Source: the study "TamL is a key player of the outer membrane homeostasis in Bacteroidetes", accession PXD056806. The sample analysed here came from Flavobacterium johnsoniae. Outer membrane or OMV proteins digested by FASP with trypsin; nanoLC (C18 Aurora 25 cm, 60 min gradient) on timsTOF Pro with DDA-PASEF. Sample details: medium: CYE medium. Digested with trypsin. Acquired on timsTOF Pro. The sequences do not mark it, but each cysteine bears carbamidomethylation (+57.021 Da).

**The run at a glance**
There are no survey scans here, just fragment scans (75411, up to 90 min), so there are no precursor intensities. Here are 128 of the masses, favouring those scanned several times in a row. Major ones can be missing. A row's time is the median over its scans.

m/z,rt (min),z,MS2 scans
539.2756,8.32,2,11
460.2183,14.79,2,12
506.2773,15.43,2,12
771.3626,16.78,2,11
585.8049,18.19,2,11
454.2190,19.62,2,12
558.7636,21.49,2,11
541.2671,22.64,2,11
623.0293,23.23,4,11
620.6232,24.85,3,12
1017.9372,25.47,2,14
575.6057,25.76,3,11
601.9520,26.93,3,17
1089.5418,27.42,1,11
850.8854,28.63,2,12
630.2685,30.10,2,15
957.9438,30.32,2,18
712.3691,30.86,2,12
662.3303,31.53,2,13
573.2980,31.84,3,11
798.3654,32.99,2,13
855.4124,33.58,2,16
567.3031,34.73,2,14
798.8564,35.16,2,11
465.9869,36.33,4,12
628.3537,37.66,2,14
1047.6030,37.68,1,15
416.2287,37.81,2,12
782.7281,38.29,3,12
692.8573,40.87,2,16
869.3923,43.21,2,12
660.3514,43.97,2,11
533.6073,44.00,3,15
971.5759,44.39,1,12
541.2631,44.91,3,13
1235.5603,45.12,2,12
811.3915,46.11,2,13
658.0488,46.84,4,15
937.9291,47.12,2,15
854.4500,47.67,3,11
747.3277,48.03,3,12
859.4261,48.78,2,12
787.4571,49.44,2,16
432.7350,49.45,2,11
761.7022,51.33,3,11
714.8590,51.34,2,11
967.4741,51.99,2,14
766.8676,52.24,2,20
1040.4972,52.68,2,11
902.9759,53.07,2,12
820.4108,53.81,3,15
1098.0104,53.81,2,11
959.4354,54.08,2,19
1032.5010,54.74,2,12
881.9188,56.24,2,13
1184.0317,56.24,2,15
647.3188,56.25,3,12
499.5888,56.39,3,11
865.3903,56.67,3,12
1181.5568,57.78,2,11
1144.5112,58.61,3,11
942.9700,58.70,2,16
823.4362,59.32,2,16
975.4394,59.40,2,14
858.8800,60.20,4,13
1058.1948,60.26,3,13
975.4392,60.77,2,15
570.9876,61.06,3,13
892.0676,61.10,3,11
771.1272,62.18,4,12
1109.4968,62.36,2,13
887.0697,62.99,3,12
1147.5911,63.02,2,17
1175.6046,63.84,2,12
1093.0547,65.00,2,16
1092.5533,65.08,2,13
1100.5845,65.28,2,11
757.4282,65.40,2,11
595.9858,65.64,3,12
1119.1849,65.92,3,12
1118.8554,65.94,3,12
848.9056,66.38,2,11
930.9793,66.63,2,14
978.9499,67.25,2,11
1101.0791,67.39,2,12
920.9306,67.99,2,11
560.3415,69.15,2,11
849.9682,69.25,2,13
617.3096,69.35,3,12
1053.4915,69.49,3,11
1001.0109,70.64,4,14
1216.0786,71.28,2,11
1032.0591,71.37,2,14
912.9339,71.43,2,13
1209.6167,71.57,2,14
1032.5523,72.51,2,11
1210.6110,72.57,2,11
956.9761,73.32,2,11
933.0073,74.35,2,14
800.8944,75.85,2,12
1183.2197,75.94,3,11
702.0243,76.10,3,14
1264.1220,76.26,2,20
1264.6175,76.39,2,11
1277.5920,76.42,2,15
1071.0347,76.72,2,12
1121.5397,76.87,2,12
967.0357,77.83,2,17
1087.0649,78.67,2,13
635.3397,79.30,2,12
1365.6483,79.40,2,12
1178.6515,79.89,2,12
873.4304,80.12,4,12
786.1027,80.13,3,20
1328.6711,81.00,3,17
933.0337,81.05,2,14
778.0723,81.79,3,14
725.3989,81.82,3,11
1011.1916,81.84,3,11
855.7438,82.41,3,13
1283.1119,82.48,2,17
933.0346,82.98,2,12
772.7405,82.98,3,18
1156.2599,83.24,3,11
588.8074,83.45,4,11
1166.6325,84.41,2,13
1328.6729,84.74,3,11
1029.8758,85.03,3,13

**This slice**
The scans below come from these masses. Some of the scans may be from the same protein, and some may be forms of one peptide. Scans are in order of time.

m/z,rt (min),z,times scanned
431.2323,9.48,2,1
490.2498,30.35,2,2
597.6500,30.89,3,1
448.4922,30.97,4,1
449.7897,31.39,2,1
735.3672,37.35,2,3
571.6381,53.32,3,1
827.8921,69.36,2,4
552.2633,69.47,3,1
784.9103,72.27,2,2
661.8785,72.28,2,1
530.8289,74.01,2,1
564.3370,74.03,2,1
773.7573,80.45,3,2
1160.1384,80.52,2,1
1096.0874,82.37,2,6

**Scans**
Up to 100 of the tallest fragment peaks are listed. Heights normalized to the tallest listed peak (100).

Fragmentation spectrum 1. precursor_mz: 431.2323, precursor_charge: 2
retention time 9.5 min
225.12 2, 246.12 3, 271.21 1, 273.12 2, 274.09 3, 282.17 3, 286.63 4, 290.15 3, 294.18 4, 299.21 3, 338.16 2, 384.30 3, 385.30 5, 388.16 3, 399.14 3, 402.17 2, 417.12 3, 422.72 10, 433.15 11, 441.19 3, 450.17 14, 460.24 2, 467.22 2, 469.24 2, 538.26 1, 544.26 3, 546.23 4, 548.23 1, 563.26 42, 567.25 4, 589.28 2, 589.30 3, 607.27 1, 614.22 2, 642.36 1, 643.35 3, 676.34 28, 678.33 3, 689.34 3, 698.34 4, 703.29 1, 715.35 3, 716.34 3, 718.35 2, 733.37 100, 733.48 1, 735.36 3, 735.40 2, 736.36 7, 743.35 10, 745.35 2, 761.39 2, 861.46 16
Identified fragments: 290.15 -> y2, 450.17 -> y3, 563.26 -> y4, 676.34 -> y5, 733.37 -> y6, 299.21 -> b3, 273.12 -> y2-NH3, 433.15 -> y3-NH3, 546.23 -> y4-NH3, 715.35 -> y6-H2O, 716.34 -> y6-NH3, 271.21 -> a3, 422.72 -> p-NH3^2, 861.46 -> p
Sequence: KGIICDR
Probability: 99%

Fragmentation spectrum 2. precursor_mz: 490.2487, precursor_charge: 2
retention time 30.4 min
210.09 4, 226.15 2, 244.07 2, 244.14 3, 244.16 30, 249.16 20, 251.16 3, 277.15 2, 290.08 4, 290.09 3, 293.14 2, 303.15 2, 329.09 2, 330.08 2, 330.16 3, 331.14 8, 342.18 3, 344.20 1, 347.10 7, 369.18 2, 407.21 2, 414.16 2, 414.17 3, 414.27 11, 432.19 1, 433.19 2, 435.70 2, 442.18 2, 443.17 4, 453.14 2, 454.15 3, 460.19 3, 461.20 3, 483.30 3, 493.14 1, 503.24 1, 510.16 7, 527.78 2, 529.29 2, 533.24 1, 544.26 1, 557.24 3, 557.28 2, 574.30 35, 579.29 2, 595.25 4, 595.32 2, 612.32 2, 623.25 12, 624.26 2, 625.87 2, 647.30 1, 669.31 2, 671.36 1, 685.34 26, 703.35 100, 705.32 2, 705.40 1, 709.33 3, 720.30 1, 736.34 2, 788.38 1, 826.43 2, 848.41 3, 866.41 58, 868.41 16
Identified fragments: 244.16 -> y2, 414.27 -> y4, 574.30 -> y5, 703.35 -> y6, 866.41 -> y7, 277.15 -> b2, 623.25 -> b5, 736.34 -> b6, 226.15 -> y2-H2O, 557.28 -> y5-NH3, 685.34 -> y6-H2O, 848.41 -> y7-H2O, 249.16 -> a2, 595.25 -> a5, 290.08 -> int(EC), 329.09 -> int(ECG-H2O), 331.14 -> int(CGL), 347.10 -> int(ECG), 460.19 -> int(ECGL), 510.16 -> int(YECG)
Sequence: LYECGLPK
Probability: 99%

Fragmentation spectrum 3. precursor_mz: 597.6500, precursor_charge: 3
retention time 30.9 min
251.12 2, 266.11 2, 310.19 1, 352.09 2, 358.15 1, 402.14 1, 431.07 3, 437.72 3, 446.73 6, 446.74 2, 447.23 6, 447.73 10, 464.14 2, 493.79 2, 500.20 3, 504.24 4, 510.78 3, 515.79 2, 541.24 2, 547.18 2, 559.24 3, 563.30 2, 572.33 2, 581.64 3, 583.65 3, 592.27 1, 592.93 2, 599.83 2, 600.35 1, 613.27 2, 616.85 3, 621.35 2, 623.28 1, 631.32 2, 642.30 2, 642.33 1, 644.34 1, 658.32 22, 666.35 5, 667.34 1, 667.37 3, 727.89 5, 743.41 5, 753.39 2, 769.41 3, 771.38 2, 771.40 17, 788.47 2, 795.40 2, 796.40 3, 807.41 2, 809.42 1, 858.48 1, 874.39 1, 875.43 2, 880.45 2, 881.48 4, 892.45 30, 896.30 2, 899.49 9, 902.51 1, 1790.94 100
Identified fragments: 666.35 -> y5, 795.40 -> y6, 892.45 -> y7, 446.73 -> y7^2, 510.78 -> y8^2, 616.85 -> y10^2, 559.24 -> b5, 658.32 -> b6, 771.40 -> b7, 899.49 -> b8, 563.30 -> b10^2, 875.43 -> y7-NH3, 437.72 -> y7-H2O^2, 541.24 -> b5-H2O, 753.39 -> b7-H2O, 881.48 -> b8-H2O, 743.41 -> a7, 1790.94 -> p, 447.23 -> y7^2 M+1
Sequence: ESRGEVLKPETINYR
Probability: 90%

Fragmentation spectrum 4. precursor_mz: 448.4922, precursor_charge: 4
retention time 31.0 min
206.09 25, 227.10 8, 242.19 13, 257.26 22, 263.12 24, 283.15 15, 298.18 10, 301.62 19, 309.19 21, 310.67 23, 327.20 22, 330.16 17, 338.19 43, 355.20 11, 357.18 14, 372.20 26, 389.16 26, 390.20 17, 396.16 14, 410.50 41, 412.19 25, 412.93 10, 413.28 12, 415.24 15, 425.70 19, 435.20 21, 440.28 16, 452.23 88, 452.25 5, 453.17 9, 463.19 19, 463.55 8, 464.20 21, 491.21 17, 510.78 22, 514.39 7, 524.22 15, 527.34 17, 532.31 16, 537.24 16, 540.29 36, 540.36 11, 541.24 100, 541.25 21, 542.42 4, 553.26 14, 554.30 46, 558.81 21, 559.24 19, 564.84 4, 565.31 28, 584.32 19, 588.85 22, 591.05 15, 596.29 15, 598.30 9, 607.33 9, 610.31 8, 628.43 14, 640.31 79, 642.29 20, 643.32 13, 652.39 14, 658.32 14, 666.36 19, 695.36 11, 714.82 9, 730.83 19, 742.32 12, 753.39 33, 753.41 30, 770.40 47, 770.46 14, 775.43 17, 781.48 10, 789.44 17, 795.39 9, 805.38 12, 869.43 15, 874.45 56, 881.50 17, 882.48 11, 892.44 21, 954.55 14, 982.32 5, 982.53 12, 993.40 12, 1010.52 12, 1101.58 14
Same neutral mass as scan 3, at another charge and at about the same time. The peaks in common include scan 3's b5, b6, y5, y6, y7 and y8^2.
Identified fragments: 338.19 -> y2, 452.23 -> y3, 565.31 -> y4, 666.36 -> y5, 795.39 -> y6, 892.44 -> y7, 510.78 -> y8^2, 559.24 -> b5, 658.32 -> b6, 435.20 -> y3-NH3, 874.45 -> y7-H2O, 558.81 -> y9-NH3^2, 412.19 -> b4-H2O, 541.24 -> b5-H2O, 640.31 -> b6-H2O, 753.39 -> b7-H2O, 881.50 -> b8-H2O, 882.48 -> b8-NH3, 554.30 -> b10-H2O^2, 355.20 -> int(KPE)
Sequence: ESRGEVLKPETINYR
Probability: 99%

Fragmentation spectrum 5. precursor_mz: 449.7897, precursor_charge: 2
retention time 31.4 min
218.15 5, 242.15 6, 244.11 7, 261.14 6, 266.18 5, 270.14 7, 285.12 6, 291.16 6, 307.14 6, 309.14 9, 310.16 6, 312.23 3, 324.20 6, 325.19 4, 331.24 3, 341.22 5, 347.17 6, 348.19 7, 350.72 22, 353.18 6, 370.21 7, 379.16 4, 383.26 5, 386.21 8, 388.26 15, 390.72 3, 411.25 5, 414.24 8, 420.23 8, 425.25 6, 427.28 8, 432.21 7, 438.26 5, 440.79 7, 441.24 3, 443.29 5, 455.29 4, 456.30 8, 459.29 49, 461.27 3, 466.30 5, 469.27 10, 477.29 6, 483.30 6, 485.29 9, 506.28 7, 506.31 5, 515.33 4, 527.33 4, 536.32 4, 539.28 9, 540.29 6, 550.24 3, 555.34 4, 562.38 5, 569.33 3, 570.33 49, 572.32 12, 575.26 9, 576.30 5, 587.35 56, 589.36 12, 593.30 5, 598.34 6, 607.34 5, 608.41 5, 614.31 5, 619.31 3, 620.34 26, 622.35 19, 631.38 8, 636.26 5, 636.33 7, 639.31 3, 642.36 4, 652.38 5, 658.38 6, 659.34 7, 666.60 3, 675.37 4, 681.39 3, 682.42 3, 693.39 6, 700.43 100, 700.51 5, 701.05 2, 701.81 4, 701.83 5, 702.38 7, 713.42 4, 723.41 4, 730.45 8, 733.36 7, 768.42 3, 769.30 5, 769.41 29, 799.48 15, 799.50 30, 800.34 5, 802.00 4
Identified fragments: 218.15 -> y2, 331.24 -> y3, 388.26 -> y4, 459.29 -> y5, 587.35 -> y6, 700.43 -> y7, 350.72 -> y7^2, 799.50 -> y8, 312.23 -> b3, 570.33 -> y6-NH3, 440.79 -> p-H2O^2, 242.15 -> int(AGI), 341.22 -> int(VIQ), 370.21 -> int(IQAG)
Sequence: VVIQAGIAK
Probability: 99%

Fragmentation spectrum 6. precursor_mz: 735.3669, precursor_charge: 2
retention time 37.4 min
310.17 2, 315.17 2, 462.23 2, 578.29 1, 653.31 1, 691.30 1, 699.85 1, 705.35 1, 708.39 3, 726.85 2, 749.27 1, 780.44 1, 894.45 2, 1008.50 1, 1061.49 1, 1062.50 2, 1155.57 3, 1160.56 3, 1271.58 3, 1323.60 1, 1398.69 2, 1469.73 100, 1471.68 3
Identified fragments: 310.17 -> y2, 708.39 -> y6, 894.45 -> y8, 1008.50 -> y9, 1155.57 -> y10, 578.29 -> y10^2, 1398.69 -> y12, 699.85 -> y12^2, 315.17 -> b3, 462.23 -> b4, 691.30 -> b6, 1061.49 -> b10, 1160.56 -> b11, 1323.60 -> b12, 653.31 -> b12-H2O^2, 726.85 -> p-NH3^2, 1469.73 -> p
Sequence: AKDFNDAGELVYK
Probability: 99%

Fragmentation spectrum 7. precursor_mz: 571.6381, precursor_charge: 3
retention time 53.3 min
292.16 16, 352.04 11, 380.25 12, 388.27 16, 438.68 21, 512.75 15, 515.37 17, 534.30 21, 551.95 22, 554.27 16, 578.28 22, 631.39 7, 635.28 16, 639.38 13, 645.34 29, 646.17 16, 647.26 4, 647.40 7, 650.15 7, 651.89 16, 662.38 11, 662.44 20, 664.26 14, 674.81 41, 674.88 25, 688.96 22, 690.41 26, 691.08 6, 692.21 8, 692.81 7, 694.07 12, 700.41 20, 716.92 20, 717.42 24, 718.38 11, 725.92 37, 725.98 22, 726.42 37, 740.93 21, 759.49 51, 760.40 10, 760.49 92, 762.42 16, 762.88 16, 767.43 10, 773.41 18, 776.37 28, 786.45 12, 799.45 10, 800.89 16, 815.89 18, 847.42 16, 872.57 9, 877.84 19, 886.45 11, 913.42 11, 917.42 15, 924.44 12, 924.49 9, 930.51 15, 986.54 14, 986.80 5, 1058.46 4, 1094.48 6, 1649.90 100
Identified fragments: 515.37 -> y4, 662.44 -> y5, 759.49 -> y6, 380.25 -> y6^2, 690.41 -> y11^2, 799.45 -> y13^2, 716.92 -> y12-H2O^2, 717.42 -> y12-H2O^2 M+1
Sequence: DM[Oxidation]ASELYKPFVIRK
Probability: 90%

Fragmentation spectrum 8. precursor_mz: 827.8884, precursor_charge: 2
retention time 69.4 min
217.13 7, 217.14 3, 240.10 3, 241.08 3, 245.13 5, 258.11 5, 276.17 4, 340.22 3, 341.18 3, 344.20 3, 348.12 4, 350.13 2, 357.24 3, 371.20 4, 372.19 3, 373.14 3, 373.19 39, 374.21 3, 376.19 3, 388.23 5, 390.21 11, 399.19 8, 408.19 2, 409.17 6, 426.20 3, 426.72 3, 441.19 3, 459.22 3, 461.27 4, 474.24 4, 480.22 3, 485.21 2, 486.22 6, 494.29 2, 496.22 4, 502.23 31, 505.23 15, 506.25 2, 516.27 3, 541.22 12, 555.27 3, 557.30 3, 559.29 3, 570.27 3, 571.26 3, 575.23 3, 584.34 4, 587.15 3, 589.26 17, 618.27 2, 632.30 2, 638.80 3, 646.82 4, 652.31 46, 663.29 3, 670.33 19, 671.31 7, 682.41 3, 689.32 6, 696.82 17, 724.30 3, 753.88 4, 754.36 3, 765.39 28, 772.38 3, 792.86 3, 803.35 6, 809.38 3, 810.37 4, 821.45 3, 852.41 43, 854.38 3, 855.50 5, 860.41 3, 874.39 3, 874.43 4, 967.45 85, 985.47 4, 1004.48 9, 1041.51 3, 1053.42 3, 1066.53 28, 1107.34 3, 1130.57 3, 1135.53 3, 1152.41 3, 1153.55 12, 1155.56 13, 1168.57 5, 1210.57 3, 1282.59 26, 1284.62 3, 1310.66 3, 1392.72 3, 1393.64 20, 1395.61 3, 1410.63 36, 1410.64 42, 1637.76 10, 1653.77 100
Identified fragments: 276.17 -> y2, 390.21 -> y3, 505.23 -> y4, 652.31 -> y5, 765.39 -> y6, 852.41 -> y7, 426.72 -> y7^2, 967.45 -> y8, 1066.53 -> y9, 1153.55 -> y10, 1282.59 -> y11, 1410.64 -> y12, 245.13 -> b2, 373.19 -> b3, 502.23 -> b4, 589.26 -> b5, 803.35 -> b7, 1135.53 -> y10-H2O, 1393.64 -> y12-NH3, 696.82 -> y12-H2O^2, 485.21 -> b4-NH3, 571.26 -> b5-H2O, 670.33 -> b6-H2O, 671.31 -> b6-NH3, 985.47 -> b9-H2O, 217.14 -> a2
Sequence: MLQESVDSLFDNTR
Probability: 99%

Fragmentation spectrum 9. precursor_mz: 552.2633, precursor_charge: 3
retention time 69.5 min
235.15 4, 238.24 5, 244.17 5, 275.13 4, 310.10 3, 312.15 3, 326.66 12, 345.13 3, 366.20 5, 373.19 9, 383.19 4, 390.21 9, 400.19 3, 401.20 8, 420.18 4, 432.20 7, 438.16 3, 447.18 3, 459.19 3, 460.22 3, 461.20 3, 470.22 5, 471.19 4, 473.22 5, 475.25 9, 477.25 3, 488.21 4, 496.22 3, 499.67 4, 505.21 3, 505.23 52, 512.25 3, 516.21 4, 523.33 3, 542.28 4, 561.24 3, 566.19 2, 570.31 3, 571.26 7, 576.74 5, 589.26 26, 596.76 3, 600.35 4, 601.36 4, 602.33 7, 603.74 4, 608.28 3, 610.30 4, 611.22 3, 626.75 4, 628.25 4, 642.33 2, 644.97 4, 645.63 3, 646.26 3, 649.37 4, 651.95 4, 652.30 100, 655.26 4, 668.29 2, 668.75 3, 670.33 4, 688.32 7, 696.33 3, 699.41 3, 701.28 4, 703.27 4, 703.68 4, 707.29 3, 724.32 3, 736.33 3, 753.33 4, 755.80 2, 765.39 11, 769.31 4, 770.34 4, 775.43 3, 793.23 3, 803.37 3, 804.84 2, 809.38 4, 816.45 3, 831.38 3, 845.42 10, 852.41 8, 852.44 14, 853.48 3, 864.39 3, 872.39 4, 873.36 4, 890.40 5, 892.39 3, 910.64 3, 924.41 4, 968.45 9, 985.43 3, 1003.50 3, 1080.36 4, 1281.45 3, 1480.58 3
Same neutral mass as scan 8, in a different charge state and at about the same time. Shared peaks include scan 8's b3, b5, y3, y4, y5, y6 and y7.
Identified fragments: 390.21 -> y3, 505.23 -> y4, 652.30 -> y5, 326.66 -> y5^2, 765.39 -> y6, 383.19 -> y6^2, 852.41 -> y7, 373.19 -> b3, 589.26 -> b5, 688.32 -> b6, 803.37 -> b7, 890.40 -> b8, 488.21 -> y4-NH3, 571.26 -> b5-H2O, 670.33 -> b6-H2O, 872.39 -> b8-H2O, 873.36 -> b8-NH3
Sequence: MLQESVDSLFDNTR
Probability: 99%

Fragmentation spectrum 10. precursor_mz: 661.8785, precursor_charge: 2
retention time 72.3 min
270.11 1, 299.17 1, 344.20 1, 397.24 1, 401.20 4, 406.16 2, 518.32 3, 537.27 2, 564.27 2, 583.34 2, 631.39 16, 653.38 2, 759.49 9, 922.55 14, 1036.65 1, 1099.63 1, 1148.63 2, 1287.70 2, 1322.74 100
Identified fragments: 631.39 -> y5, 759.49 -> y6, 922.55 -> y7, 518.32 -> y8^2, 401.20 -> b4, 564.27 -> b5, 1148.63 -> b10, 270.11 -> b3-H2O, 1322.74 -> p, 344.20 -> int(PFV)
Sequence: ASELYKPFVIR
Probability: 99%

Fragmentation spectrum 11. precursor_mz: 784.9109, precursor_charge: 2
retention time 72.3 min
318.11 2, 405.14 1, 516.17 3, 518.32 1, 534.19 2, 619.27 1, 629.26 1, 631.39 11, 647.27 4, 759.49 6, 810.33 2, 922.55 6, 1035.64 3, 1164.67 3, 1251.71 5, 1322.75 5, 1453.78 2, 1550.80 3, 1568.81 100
Against scan 10, this peptide measures about 246.06 Da heavier. Recurring here: that scan's y5, y6, y7 and y8^2. Moved by the same mass: scan 10's b4 to 647.27 (b6 here), b5 to 810.33 (b7 here).
Identified fragments: 631.39 -> y5, 759.49 -> y6, 922.55 -> y7, 1035.64 -> y8, 518.32 -> y8^2, 1164.67 -> y9, 1251.71 -> y10, 1322.75 -> y11, 1453.78 -> y12, 318.11 -> b3, 405.14 -> b4, 534.19 -> b5, 647.27 -> b6, 810.33 -> b7, 516.17 -> b5-H2O, 629.26 -> b6-H2O, 619.27 -> a6, 1568.81 -> p
Sequence: DMASELYKPFVIR
Probability: 99%

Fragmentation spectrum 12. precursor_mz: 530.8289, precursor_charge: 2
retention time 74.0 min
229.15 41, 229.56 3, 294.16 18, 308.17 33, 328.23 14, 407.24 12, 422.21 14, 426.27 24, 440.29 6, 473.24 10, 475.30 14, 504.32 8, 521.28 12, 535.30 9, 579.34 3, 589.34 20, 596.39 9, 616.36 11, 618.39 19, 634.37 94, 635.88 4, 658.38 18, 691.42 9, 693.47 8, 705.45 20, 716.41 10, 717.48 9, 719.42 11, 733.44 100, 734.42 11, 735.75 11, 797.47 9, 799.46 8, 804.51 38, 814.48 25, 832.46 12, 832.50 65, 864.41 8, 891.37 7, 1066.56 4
Identified fragments: 229.15 -> y2, 328.23 -> y3, 294.16 -> b3, 407.24 -> b4, 521.28 -> b5, 634.37 -> b6, 733.44 -> b7, 832.50 -> b8, 616.36 -> b6-H2O, 716.41 -> b7-NH3, 814.48 -> b8-H2O, 705.45 -> a7, 804.51 -> a8, 308.17 -> int(GHI), 422.21 -> int(GHIN), 426.27 -> int(NLVV), 440.29 -> int(INLV)
Sequence: VGHINLVVPI
Probability: 99%

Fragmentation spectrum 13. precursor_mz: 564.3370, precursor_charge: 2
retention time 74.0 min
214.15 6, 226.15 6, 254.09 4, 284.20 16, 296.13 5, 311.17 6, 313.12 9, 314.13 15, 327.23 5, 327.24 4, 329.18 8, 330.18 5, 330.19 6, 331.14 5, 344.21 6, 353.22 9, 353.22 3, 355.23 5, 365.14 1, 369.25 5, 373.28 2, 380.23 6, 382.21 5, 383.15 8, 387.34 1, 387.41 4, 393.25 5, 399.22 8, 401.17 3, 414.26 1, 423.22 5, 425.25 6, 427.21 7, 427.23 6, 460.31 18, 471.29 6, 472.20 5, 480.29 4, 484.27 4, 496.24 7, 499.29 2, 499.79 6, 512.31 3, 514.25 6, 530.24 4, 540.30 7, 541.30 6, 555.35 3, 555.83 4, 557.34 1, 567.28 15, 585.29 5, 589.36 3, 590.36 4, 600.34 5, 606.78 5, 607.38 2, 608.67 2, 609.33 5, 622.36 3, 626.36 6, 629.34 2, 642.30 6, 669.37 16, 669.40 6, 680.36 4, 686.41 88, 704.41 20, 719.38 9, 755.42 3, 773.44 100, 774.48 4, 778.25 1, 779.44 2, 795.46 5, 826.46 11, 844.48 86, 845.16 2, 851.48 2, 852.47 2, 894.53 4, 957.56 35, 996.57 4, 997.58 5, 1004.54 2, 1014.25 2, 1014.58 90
Identified fragments: 373.28 -> y3, 460.31 -> y4, 686.41 -> y6, 773.44 -> y7, 844.48 -> y8, 957.56 -> y9, 1014.58 -> y10, 284.20 -> b3, 355.23 -> b4, 669.37 -> y6-NH3, 755.42 -> y7-H2O, 826.46 -> y8-H2O, 996.57 -> y10-H2O, 555.83 -> p-NH3^2, 296.13 -> int(SPE-H2O), 314.13 -> int(SPE), 329.18 -> int(GLAS), 401.17 -> int(SPES), 540.30 -> int(PESIL), 997.58 -> y10-H2O M+1
Sequence: IGLASPESILK
Probability: 99%

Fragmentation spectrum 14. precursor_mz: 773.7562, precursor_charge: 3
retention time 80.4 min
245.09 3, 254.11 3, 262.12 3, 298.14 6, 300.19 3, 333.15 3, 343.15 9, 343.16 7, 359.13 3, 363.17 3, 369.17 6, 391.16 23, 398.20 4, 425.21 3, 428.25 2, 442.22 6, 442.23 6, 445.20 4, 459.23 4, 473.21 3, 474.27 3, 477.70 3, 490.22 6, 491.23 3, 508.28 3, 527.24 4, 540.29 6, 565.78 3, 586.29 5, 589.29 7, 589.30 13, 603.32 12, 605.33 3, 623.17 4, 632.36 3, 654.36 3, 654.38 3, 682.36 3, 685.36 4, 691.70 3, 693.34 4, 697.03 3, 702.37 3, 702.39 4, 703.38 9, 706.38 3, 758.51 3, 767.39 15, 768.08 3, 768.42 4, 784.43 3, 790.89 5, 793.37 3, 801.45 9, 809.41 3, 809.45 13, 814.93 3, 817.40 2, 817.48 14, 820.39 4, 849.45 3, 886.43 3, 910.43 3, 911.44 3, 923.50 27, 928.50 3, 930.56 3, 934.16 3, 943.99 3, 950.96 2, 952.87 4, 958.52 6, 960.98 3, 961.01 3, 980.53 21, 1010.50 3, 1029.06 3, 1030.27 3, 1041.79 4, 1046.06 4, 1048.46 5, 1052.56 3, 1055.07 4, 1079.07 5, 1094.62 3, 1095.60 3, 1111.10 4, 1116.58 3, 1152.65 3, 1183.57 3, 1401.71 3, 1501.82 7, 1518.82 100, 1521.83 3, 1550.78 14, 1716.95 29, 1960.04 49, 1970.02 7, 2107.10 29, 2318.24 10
Identified fragments: 817.48 -> y7, 930.56 -> y8, 1518.82 -> y14, 809.45 -> y15^2, 1716.95 -> y16, 923.50 -> y17^2, 1960.04 -> y18, 980.53 -> y18^2, 2107.10 -> y19, 474.27 -> b4, 603.32 -> b5, 702.39 -> b6, 801.45 -> b7, 586.29 -> b5-NH3, 685.36 -> b6-NH3, 784.43 -> b7-NH3, 768.08 -> p-NH3^3, 262.12 -> int(FN), 343.16 -> int(NEV), 363.17 -> int(AAGY), 391.16 -> int(FNE), 442.23 -> int(NEVV), 768.42 -> p-NH3^3 M+1
Sequence: VLFNEVVPEAAGYINDVLTKK
Probability: 90%

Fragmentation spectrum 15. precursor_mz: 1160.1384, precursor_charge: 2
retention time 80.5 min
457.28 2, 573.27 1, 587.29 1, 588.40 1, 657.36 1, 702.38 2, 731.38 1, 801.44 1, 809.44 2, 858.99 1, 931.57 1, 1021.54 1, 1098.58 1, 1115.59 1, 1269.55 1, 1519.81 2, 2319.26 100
The same neutral mass as scan 14, in a different charge state and at about the same time. The peaks in common include that scan's b6, b7 and y15^2.
Identified fragments: 588.40 -> y5, 809.44 -> y15^2, 858.99 -> y16^2, 702.38 -> b6, 801.44 -> b7, 1098.58 -> b10
Sequence: VLFNEVVPEAAGYINDVLTKK
Probability: 90%

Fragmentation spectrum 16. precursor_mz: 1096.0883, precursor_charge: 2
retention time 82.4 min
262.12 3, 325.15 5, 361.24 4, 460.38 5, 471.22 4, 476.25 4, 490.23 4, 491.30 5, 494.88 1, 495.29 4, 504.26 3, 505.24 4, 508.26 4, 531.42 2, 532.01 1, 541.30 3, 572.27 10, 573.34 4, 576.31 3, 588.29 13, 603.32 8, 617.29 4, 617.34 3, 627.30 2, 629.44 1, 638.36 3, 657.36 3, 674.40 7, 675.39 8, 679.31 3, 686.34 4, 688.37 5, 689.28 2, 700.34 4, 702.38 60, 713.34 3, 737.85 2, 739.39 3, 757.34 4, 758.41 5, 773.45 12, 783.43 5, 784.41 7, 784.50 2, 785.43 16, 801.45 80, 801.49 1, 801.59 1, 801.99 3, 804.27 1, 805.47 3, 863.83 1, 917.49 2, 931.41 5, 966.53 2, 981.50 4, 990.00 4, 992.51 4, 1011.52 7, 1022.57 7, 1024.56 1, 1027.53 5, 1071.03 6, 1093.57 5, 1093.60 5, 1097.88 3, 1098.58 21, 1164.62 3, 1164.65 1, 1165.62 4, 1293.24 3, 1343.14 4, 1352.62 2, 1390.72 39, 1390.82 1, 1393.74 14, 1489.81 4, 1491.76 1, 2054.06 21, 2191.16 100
Against scan 14, the neutral mass is about 128.08 Da lighter. The peaks in common include scan 14's b5, b6 and b7. Moved by the same mass: scan 14's y14 to 1390.72 (y13 here).
Identified fragments: 361.24 -> y3, 1022.57 -> y9, 1093.60 -> y10, 1164.62 -> y11, 1390.72 -> y13, 1489.81 -> y14, 990.00 -> y18^2, 603.32 -> b5, 702.38 -> b6, 801.45 -> b7, 1027.53 -> b9, 1098.58 -> b10, 785.43 -> y7-NH3, 981.50 -> y18-NH3^2, 783.43 -> b7-H2O, 773.45 -> a7, 2191.16 -> p, 262.12 -> int(FN), 490.23 -> int(FNEV), 1165.62 -> y11 M+1
Sequence: VLFNEVVPEAAGYINDVLTK
Probability: 90%

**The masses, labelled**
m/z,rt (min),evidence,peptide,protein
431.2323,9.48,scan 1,KGIICDR,rpoC
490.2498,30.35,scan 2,LYECGLPK,rpoC
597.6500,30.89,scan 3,ESRGEVLKPETINYR,rpoC
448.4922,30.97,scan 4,ESRGEVLKPETINYR,rpoC
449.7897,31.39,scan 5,VVIQAGIAK,rpoC
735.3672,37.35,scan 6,AKDFNDAGELVYK,rpoC
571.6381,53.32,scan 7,DM[Oxidation]ASELYKPFVIRK,rpoC
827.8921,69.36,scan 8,MLQESVDSLFDNTR,rpoC
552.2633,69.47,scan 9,MLQESVDSLFDNTR,rpoC
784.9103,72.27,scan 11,DMASELYKPFVIR,rpoC
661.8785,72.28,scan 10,ASELYKPFVIR,rpoC
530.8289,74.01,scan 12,VGHINLVVPI,rpoC
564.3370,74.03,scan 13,IGLASPESILK,rpoC
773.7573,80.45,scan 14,VLFNEVVPEAAGYINDVLTKK,rpoC
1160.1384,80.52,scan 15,VLFNEVVPEAAGYINDVLTKK,rpoC
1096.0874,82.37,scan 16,VLFNEVVPEAAGYINDVLTK,rpoC

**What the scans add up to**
- Scans 1, 2, 3, 4, 5, 6, 7, 8, 9, 10, 11, 12, 13, 14, 15 and 16: 13 peptides of DNA-directed RNA polymerase subunit beta' (rpoC, A5FIJ4). These scans cover residues 22-47, 81-87, 102-111, 145-153, 319-332, 384-405, 578-590 and 599-619 of its 1436 residues.